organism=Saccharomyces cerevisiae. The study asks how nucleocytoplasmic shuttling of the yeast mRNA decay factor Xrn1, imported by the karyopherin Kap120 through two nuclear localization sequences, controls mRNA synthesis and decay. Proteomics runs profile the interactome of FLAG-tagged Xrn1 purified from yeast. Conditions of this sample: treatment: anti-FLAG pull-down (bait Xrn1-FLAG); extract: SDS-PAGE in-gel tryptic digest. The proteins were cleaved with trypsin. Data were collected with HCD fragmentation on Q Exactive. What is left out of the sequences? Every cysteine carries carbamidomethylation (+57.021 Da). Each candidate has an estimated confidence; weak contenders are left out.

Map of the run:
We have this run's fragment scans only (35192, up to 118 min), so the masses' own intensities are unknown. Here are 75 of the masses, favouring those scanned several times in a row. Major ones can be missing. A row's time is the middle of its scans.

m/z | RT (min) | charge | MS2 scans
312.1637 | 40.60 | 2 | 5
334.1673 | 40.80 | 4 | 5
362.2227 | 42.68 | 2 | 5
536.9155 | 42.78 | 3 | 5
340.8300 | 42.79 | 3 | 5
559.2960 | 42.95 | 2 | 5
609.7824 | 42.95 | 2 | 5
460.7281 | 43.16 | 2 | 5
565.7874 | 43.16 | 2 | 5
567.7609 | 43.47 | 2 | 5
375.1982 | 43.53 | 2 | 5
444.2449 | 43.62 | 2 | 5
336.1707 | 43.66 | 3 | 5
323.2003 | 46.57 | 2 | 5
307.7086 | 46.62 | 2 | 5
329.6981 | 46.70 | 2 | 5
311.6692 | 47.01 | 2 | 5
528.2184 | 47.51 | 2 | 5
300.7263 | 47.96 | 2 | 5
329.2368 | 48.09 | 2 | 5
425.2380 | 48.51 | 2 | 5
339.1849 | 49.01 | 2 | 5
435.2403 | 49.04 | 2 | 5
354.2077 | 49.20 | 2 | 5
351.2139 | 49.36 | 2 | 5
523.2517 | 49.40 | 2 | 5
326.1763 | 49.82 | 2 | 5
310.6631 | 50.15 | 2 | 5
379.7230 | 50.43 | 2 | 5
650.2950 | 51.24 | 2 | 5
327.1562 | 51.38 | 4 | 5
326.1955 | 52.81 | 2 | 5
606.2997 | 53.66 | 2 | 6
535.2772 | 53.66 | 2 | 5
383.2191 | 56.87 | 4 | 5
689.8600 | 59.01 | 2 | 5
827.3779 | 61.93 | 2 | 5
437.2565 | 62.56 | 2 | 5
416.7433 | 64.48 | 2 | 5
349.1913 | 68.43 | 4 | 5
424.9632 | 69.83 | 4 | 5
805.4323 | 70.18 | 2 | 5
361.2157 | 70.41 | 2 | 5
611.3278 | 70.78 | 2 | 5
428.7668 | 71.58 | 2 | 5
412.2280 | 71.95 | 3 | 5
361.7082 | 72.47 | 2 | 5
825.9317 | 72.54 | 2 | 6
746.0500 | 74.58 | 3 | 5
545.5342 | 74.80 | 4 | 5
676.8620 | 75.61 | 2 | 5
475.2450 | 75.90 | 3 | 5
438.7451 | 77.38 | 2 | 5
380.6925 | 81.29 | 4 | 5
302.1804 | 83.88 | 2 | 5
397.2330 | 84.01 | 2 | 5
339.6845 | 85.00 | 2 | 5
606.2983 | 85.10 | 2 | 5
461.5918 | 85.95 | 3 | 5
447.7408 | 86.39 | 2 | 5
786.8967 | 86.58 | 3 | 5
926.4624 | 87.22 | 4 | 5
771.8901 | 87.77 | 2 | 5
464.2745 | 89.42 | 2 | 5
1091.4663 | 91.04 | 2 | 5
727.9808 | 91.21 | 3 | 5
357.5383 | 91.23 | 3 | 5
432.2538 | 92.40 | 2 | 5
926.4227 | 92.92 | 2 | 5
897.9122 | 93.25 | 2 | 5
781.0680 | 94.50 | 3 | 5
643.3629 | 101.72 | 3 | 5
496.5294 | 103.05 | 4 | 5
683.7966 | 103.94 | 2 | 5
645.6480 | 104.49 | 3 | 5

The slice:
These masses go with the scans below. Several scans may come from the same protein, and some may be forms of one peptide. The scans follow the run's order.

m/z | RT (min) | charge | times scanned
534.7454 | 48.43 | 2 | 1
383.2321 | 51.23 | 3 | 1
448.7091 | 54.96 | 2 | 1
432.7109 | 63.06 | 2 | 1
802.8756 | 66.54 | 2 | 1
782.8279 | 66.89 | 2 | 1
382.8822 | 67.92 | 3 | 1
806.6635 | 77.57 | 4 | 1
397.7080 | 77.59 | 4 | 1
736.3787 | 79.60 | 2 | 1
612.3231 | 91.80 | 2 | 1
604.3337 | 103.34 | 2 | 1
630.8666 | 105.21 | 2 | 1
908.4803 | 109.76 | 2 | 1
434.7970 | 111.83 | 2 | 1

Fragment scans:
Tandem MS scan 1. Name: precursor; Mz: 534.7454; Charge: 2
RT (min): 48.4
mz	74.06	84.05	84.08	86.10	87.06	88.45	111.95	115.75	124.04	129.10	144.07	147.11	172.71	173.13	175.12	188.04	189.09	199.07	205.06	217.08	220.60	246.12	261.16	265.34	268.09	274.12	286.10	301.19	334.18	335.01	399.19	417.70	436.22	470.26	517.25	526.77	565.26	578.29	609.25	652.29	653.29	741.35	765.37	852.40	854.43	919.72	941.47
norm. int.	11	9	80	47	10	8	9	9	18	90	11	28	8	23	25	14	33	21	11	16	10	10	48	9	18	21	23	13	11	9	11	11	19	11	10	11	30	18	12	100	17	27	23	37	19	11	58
Assignments:
175.12 → y1
436.22 → y4
565.26 → y5
652.29 → y6
765.37 → y7
852.40 → y8
217.08 → b2
417.70 → y8-H2O 2+
199.07 → b2-H2O
286.10 → b3-H2O
399.19 → b4-H2O
189.09 → a2
74.06 → imm(T)
84.05 → imm(E-H2O)
86.10 → imm(L/I)
Best hit: DTSLSESSSR
Confidence: high, 99%
From: Ribosome biogenesis ATPase RIX7 (RIX7, Q07844)

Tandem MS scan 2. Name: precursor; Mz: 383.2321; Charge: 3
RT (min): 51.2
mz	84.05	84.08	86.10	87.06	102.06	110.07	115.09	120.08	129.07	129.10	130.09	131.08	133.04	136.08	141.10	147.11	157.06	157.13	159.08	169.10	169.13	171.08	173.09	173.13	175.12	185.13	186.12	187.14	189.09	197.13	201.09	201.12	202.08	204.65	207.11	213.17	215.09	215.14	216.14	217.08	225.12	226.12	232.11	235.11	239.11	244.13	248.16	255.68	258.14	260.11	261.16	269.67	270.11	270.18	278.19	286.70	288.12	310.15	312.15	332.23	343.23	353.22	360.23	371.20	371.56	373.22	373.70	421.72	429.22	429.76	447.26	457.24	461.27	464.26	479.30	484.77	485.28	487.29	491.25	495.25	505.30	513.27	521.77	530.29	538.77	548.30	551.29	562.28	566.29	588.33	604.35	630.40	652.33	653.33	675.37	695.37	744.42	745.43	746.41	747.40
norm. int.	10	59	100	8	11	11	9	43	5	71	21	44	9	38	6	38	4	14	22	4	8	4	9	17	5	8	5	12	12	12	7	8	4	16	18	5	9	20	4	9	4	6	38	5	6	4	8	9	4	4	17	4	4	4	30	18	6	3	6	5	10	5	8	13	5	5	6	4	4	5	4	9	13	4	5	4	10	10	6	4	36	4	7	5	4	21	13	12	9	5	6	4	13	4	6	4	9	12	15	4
Assignments:
147.11 → y1
261.16 → y2
131.08 → y2 2+
360.23 → y3
461.27 → y4
548.30 → y5
695.37 → y6
129.10 → b2 2+
130.09 → y1-NH3
244.13 → y2-NH3
84.08 → imm(K-NH3)
87.06 → imm(N)
120.08 → imm(F)
Best hit: KKPVFSTVNK
Confidence: high, 99%
From: UBP3-associated protein BRE5 (BRE5, P53741)

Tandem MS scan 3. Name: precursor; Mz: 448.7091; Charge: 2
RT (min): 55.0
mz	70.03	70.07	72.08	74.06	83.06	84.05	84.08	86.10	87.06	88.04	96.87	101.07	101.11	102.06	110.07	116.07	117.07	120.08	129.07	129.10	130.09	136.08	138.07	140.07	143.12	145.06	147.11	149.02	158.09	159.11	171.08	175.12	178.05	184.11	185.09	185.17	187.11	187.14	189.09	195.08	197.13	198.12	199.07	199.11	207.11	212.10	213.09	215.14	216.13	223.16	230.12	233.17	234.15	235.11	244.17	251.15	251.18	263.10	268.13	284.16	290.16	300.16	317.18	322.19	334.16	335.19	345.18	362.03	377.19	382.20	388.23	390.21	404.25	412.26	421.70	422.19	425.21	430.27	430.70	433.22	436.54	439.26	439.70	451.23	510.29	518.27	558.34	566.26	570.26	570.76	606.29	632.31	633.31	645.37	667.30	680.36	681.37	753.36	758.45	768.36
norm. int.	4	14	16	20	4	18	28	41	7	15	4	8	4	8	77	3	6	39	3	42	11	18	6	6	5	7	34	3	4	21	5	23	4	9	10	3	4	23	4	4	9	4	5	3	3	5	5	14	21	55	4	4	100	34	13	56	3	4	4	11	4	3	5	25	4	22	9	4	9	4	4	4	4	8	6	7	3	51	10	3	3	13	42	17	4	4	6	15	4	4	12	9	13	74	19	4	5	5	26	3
Assignments:
175.12 → y1
322.19 → y2
451.23 → y3
566.26 → y4
667.30 → y5
334.16 → y5 2+
768.36 → y6
230.12 → b2
158.09 → y1-NH3
433.22 → y3-H2O
212.10 → b2-H2O
213.09 → b2-NH3
101.07 → a1
439.70 → prec-H2O 2+
74.06 → imm(T)
84.05 → imm(E-H2O)
88.04 → imm(D)
102.06 → imm(E)
120.08 → imm(F)
Best hit: QTTDEFR
Confidence: high, 99%
From: 27S pre-rRNA (guanosine(2922)-2'-O)-methyltransferase (SPB1, P25582)

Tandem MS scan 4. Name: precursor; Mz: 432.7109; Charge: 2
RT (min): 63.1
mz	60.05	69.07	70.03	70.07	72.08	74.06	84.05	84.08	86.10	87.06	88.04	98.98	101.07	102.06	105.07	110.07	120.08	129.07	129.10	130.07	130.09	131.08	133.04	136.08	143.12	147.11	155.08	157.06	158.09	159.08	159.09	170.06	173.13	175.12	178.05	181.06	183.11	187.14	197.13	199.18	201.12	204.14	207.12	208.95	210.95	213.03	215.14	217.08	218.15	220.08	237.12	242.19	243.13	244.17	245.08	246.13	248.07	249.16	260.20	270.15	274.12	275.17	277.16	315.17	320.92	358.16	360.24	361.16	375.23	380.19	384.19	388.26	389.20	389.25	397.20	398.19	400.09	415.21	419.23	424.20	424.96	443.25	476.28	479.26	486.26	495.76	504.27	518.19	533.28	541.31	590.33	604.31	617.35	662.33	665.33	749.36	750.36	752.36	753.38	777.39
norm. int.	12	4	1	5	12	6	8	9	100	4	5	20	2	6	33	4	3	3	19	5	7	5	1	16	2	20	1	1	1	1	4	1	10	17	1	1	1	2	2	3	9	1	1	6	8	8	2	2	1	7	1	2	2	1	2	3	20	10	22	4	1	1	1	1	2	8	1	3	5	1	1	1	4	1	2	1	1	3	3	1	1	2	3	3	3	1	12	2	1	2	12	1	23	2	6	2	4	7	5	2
Assignments:
147.11 → y1
260.20 → y2
375.23 → y3
504.27 → y4
617.35 → y5
777.39 → y6
389.20 → y6 2+
248.07 → b2
361.16 → b3
129.10 → y1-H2O
130.09 → y1-NH3
242.19 → y2-H2O
486.26 → y4-H2O
380.19 → y6-H2O 2+
60.05 → a1
220.08 → a2
424.20 → prec-NH3 2+
358.16 → internal-IED
518.19 → internal-CIED
84.05 → imm(E-H2O)
84.08 → imm(K-NH3)
86.10 → imm(L/I)
88.04 → imm(D)
102.06 → imm(E)
133.04 → imm(C(cam))
Best hit: SCIEDLK
Confidence: high, 99%
From: 27S pre-rRNA (guanosine(2922)-2'-O)-methyltransferase (SPB1, P25582)

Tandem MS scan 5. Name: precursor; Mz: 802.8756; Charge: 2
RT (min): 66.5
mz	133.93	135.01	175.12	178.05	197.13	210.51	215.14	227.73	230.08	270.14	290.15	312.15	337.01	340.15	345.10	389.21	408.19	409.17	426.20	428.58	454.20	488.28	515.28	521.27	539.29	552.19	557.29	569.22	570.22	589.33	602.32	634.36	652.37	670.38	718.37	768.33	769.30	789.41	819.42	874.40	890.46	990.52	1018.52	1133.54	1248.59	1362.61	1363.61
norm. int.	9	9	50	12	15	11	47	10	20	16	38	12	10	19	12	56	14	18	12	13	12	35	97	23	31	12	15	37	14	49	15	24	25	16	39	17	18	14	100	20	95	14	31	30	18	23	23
Assignments:
175.12 → y1
290.15 → y2
389.21 → y3
488.28 → y4
589.33 → y5
718.37 → y6
819.42 → y7
890.46 → y8
1018.52 → y9
1133.54 → y10
1362.61 → y12
340.15 → b3-H2O
454.20 → b4-H2O
569.22 → b5-H2O
769.30 → b7-NH3
215.14 → a2
230.08 → internal-DN
345.10 → internal-DND
1363.61 → y12 13C
Best hit: ELDNDQATETVVDR
Confidence: high, 99%
From: Exoribonuclease II, mitochondrial (DSS1, P39112)

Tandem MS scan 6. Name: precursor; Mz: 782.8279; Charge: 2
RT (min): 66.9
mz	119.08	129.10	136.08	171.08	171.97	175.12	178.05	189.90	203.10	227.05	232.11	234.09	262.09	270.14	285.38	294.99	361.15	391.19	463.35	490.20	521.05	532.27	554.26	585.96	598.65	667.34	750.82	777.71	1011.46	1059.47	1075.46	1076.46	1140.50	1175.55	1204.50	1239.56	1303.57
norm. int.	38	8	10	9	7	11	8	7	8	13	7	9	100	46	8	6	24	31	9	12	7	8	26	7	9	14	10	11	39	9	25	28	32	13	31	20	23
Assignments:
175.12 → y1
391.19 → y3
554.26 → y4
667.34 → y5
1075.46 → y9
1204.50 → y10
1303.57 → y11
262.09 → b2
361.15 → b3
490.20 → b4
1011.46 → y9-CH4SO
1140.50 → y10-CH4SO
234.09 → a2
136.08 → imm(Y)
1076.46 → y9 13C
Best hit: TCVEGGM(+15.99)M(+15.99)LYSER
Confidence: high, 99%
From: Vesicular-fusion protein SEC18 (SEC18, P18759)

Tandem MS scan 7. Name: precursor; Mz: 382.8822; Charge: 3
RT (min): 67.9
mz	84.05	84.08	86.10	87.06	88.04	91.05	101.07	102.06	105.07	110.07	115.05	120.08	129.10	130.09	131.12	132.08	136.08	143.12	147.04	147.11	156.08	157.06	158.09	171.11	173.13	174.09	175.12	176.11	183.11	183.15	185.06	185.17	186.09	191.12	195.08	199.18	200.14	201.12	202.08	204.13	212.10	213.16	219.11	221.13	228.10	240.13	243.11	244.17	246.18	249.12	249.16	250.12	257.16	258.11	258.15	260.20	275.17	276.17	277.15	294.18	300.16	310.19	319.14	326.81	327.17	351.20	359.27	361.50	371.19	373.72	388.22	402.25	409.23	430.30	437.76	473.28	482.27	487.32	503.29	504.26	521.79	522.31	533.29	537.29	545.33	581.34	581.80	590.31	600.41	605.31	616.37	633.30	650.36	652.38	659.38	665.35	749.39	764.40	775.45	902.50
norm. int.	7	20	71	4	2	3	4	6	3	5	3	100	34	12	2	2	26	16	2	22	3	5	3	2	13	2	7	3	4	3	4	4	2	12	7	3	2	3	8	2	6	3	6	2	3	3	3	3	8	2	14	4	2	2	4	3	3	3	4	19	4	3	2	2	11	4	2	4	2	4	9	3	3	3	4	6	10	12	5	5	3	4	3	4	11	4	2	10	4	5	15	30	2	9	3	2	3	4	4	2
Assignments:
147.11 → y1
294.18 → y2
775.45 → y6
388.22 → y6 2+
437.76 → y7 2+
473.28 → y8 2+
202.08 → b2
129.10 → y1-H2O
130.09 → y1-NH3
276.17 → y2-H2O
277.15 → y2-NH3
521.79 → y9-NH3 2+
185.06 → b2-NH3
174.09 → a2
482.27 → internal-IRPD
84.08 → imm(K-NH3)
86.10 → imm(L/I)
87.06 → imm(N)
88.04 → imm(D)
120.08 → imm(F)
Best hit: SNAVIRPDFK
Confidence: high, 99%
From: Vesicular-fusion protein SEC18 (SEC18, P18759)

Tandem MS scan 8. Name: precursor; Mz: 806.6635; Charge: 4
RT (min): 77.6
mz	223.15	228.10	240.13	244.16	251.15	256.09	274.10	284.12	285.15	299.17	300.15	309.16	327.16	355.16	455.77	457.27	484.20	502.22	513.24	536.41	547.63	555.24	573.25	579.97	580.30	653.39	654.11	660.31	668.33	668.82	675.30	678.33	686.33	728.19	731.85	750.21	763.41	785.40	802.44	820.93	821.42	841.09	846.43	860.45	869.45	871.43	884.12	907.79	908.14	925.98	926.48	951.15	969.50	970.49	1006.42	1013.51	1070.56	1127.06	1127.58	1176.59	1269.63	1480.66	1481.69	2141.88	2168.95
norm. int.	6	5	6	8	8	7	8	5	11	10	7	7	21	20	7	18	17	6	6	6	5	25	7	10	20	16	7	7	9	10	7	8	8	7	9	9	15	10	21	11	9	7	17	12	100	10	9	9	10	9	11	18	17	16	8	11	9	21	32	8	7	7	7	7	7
Assignments:
457.27 → y5
653.39 → y7
455.77 → y9 2+
763.41 → y15 2+
820.93 → y16 2+
547.63 → y16 3+
869.45 → y17 2+
579.97 → y17 3+
925.98 → y18 2+
969.50 → y19 2+
1127.06 → y22 2+
1176.59 → y23 2+
846.43 → y25 3+
884.12 → y26 3+
907.79 → y27 3+
274.10 → b3
502.22 → b5
573.25 → b6
686.33 → b7
970.49 → b10
860.45 → y17-H2O 2+
256.09 → b3-H2O
355.16 → b4-H2O
484.20 → b5-H2O
555.24 → b6-H2O
668.33 → b7-H2O
285.15 → internal-NAV
299.17 → internal-AIN
300.15 → internal-VEA
580.30 → y17 3+ 13C
926.48 → y18 2+ 13C
Best hit: EGSVEAINAVNNSSLPN(+0.98)GKEVSDEKPVPGGVK via the M+1 peak
Confidence: fairly high, 90%
From: UBP3-associated protein BRE5 (BRE5, P53741)

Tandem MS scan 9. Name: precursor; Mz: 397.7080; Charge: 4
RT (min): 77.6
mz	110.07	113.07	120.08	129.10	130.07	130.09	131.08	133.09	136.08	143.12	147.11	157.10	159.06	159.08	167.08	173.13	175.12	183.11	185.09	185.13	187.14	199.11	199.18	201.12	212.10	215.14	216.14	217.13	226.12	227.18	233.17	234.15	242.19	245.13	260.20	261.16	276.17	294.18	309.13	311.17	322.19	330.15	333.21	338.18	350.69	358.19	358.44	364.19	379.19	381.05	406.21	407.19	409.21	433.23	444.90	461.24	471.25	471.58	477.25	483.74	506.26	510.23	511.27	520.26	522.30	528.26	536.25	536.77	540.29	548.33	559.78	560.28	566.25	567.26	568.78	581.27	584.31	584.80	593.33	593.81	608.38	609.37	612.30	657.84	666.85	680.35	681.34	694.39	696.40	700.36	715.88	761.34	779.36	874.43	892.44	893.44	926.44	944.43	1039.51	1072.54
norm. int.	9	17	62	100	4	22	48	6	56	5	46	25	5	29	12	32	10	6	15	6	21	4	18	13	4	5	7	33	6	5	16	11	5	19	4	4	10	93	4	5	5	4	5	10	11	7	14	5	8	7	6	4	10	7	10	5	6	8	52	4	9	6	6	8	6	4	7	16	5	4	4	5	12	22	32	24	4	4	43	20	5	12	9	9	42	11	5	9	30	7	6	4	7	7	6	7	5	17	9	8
Assignments:
147.11 → y1
294.18 → y2
409.21 → y3
700.36 → y5
350.69 → y5 2+
944.43 → y7
1072.54 → y8
536.77 → y8 2+
358.19 → y8 3+
666.85 → y10 2+
444.90 → y10 3+
477.25 → y11 3+
506.26 → y12 3+
159.08 → b2
129.10 → y1-H2O
130.09 → y1-NH3
276.17 → y2-H2O
406.21 → y6-H2O 2+
926.44 → y7-H2O
528.26 → y8-NH3 2+
584.31 → y9-H2O 2+
584.80 → y9-NH3 2+
657.84 → y10-H2O 2+
131.08 → a2
407.19 → internal-YKD
120.08 → imm(F)
136.08 → imm(Y)
Best hit: ASPFLKDEYKDFK
Confidence: high, 99%
From: Elongation factor 1-gamma 1 (CAM1, P29547)

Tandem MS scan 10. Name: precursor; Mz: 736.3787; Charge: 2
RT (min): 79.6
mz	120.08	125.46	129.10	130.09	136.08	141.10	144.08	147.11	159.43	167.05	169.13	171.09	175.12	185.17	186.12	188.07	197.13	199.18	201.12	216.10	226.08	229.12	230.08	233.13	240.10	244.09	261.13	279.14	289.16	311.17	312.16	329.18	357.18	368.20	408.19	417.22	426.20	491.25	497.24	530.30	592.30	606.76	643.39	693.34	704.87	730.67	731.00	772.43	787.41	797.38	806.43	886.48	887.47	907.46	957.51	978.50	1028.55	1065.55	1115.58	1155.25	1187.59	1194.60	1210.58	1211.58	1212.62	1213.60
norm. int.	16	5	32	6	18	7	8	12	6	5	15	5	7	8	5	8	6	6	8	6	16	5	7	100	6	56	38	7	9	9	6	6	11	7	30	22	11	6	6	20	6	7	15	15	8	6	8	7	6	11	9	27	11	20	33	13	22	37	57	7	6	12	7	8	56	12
Assignments:
175.12 → y1
289.16 → y2
417.22 → y3
530.30 → y4
643.39 → y5
772.43 → y6
886.48 → y7
957.51 → y8
1028.55 → y9
1115.58 → y10
244.09 → b2
357.18 → b3
226.08 → b2-H2O
426.20 → b4-H2O
216.10 → a2
329.18 → a3
Best hit: ENISAANELIQNR
Confidence: high, 99%
From: GTPase-activating protein GYP5 (GYP5, Q12344)
Probably mixed in: M(+15.99)IFSATLTTNTEK/2 at m/z 736.87, with y1 147.11, b2 261.13, b3 408.19, y4 491.25, y6 693.34, y7 806.43, y10 1065.55, y11 1212.62

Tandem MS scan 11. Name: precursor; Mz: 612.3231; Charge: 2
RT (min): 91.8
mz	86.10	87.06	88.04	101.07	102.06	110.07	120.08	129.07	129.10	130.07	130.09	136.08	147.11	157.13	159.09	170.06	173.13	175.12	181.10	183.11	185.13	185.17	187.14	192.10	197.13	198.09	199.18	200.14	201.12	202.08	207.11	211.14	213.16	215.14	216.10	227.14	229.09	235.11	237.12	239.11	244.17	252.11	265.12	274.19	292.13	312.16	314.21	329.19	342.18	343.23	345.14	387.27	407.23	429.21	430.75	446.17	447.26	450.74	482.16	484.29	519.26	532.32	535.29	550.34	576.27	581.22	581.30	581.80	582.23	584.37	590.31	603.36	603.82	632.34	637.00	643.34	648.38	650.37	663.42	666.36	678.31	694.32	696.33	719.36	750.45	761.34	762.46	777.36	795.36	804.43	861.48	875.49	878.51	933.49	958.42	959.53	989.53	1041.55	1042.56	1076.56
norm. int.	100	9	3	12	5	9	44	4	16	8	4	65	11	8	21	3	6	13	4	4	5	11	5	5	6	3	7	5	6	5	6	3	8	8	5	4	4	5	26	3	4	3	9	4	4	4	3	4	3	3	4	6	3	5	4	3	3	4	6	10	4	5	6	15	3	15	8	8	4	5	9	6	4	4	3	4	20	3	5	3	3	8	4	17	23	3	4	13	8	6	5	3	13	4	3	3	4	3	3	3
Assignments:
147.11 → y1
407.23 → y3
535.29 → y4
648.38 → y5
875.49 → y7
989.53 → y8
1076.56 → y9
235.11 → b2
576.27 → b5
129.10 → y1-H2O
130.09 → y1-NH3
343.23 → y3-CH4SO
584.37 → y5-CH4SO
446.17 → b4-NH3
207.11 → a2
603.82 → prec-NH3 2+
342.18 → internal-NNI
429.21 → internal-SNNI
86.10 → imm(L/I)
87.06 → imm(N)
101.07 → imm(Q)
120.08 → imm(F)
Best hit: FSNNILQM(+15.99)LK
Confidence: fairly high, 90%
From: Vesicular-fusion protein SEC18 (SEC18, P18759)
Probably mixed in: NHDDVITYQSLYIVR/3 at m/z 612.65, with y1 175.12, b2 252.11, y2 274.19, y3 387.27, b4 482.16, y5 663.42, b6 694.32, y6 750.45, b7 795.36, y7 878.51, b8 958.42

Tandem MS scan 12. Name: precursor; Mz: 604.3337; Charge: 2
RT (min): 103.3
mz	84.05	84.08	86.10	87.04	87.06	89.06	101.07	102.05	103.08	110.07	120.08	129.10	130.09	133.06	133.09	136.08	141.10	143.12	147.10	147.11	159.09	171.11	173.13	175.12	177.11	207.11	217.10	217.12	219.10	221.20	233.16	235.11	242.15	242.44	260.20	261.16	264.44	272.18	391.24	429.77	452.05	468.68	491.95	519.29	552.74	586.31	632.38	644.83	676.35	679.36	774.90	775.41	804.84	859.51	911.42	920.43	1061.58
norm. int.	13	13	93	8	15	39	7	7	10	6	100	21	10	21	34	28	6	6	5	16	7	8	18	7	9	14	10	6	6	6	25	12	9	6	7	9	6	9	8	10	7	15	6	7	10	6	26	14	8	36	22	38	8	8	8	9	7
Compared with scan 11, this peptide measures about 15.98 Da lighter. The peaks in common include that scan's b2 and y1. Moved by the same mass: that scan's y5 to 632.38, y7 to 859.51.
Assignments:
147.11 → y1
260.20 → y2
391.24 → y3
519.29 → y4
632.38 → y5
859.51 → y7
235.11 → b2
129.10 → y1-H2O
130.09 → y1-NH3
217.10 → b2-H2O
207.11 → a2
84.05 → imm(Q-NH3)
84.08 → imm(K-NH3)
86.10 → imm(L/I)
87.06 → imm(N)
101.07 → imm(Q)
120.08 → imm(F)
Best hit: FSNNILQMLK
Confidence: fairly high, 90%
From: Vesicular-fusion protein SEC18 (SEC18, P18759)

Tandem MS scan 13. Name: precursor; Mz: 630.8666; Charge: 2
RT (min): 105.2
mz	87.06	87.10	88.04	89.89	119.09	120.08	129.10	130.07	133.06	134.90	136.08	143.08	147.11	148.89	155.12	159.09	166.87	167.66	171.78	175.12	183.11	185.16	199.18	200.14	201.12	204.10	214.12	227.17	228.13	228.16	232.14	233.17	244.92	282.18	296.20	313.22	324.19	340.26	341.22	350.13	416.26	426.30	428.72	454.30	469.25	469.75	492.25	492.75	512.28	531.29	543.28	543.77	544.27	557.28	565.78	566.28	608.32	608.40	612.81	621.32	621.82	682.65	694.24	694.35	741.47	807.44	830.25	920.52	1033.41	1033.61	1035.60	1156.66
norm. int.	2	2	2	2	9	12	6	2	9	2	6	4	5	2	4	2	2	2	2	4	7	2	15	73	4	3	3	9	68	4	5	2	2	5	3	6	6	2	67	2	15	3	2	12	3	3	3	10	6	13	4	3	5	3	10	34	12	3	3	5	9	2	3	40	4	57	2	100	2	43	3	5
Assignments:
175.12 → y1
232.14 → y2
416.26 → y4
531.29 → y5
694.35 → y6
807.44 → y7
920.52 → y8
1033.61 → y9
228.13 → b2
341.22 → b3
454.30 → b4
324.19 → b3-NH3
87.06 → a1
200.14 → a2
313.22 → a3
426.30 → a4
199.18 → internal-LI-CO
227.17 → internal-LI
340.26 → internal-LII
350.13 → internal-YDA
88.04 → imm(D)
136.08 → imm(Y)
Best hit: NLIILYDAIGR
Confidence: fairly high, 90%
From: Importin subunit beta-2 (KAP104, P38217)

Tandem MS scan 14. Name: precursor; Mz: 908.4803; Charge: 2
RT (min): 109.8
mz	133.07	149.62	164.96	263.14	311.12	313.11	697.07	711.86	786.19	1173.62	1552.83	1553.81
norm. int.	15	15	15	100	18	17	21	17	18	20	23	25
Assignments:
1553.81 → y13
263.14 → b2
711.86 → y12-H2O 2+
Best hit: YVLLNCDDHQGLLKK
Confidence: low, 55%
Close rivals: another sequence or form (low, 45%)
From: Ribosomal RNA small subunit methyltransferase NEP1 (EMG1, Q06287), if the peptide is right

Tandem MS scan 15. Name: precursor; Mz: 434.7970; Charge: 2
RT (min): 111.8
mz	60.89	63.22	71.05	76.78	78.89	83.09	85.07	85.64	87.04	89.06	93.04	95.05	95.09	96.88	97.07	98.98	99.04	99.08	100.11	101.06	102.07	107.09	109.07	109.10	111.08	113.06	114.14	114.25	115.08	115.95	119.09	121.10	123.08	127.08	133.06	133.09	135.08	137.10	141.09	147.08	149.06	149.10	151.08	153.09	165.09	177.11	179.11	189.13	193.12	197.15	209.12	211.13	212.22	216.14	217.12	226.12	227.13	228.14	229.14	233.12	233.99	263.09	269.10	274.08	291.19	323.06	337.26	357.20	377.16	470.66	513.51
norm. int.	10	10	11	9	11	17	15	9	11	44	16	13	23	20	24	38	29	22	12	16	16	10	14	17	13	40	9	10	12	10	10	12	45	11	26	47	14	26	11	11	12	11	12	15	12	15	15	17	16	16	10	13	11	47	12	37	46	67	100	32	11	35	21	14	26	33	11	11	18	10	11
Assignments: none
Best hit: no confident match

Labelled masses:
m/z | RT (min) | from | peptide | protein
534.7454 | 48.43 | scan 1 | DTSLSESSSR | RIX7
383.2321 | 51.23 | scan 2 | KKPVFSTVNK | BRE5
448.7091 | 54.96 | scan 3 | QTTDEFR | SPB1
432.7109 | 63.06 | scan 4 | SCIEDLK | SPB1
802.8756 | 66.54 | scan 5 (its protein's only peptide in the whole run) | ELDNDQATETVVDR | DSS1 (rests on one peptide)
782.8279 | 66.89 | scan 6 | TCVEGGM(+15.99)M(+15.99)LYSER | SEC18
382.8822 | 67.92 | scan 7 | SNAVIRPDFK | SEC18
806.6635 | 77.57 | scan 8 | EGSVEAINAVNNSSLPN(+0.98)GKEVSDEKPVPGGVK via the M+1 peak | BRE5
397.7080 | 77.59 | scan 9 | ASPFLKDEYKDFK | CAM1
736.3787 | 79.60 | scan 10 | ENISAANELIQNR | GYP5
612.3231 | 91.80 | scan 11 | FSNNILQM(+15.99)LK | SEC18
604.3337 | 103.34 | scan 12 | FSNNILQMLK | SEC18
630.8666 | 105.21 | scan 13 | NLIILYDAIGR | KAP104
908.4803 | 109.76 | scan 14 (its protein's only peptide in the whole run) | YVLLNCDDHQGLLKK (uncertain) | EMG1, if the peptide is right (rests on one peptide)
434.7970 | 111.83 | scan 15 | unknown | -

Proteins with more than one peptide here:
- Scans 2 and 8: 2 peptides of UBP3-associated protein BRE5 (BRE5, P53741). These scans cover residues 280-311 and 405-414 of its 515 residues.
- Scans 3 and 4: 2 peptides of 27S pre-rRNA (guanosine(2922)-2'-O)-methyltransferase (SPB1, P25582). These scans cover residues 295-308 of its 841 residues.
- Scans 6, 7, 11 and 12: 3 peptides of Vesicular-fusion protein SEC18 (SEC18, P18759). These scans cover residues 226-235, 522-534 and 639-648 of its 758 residues.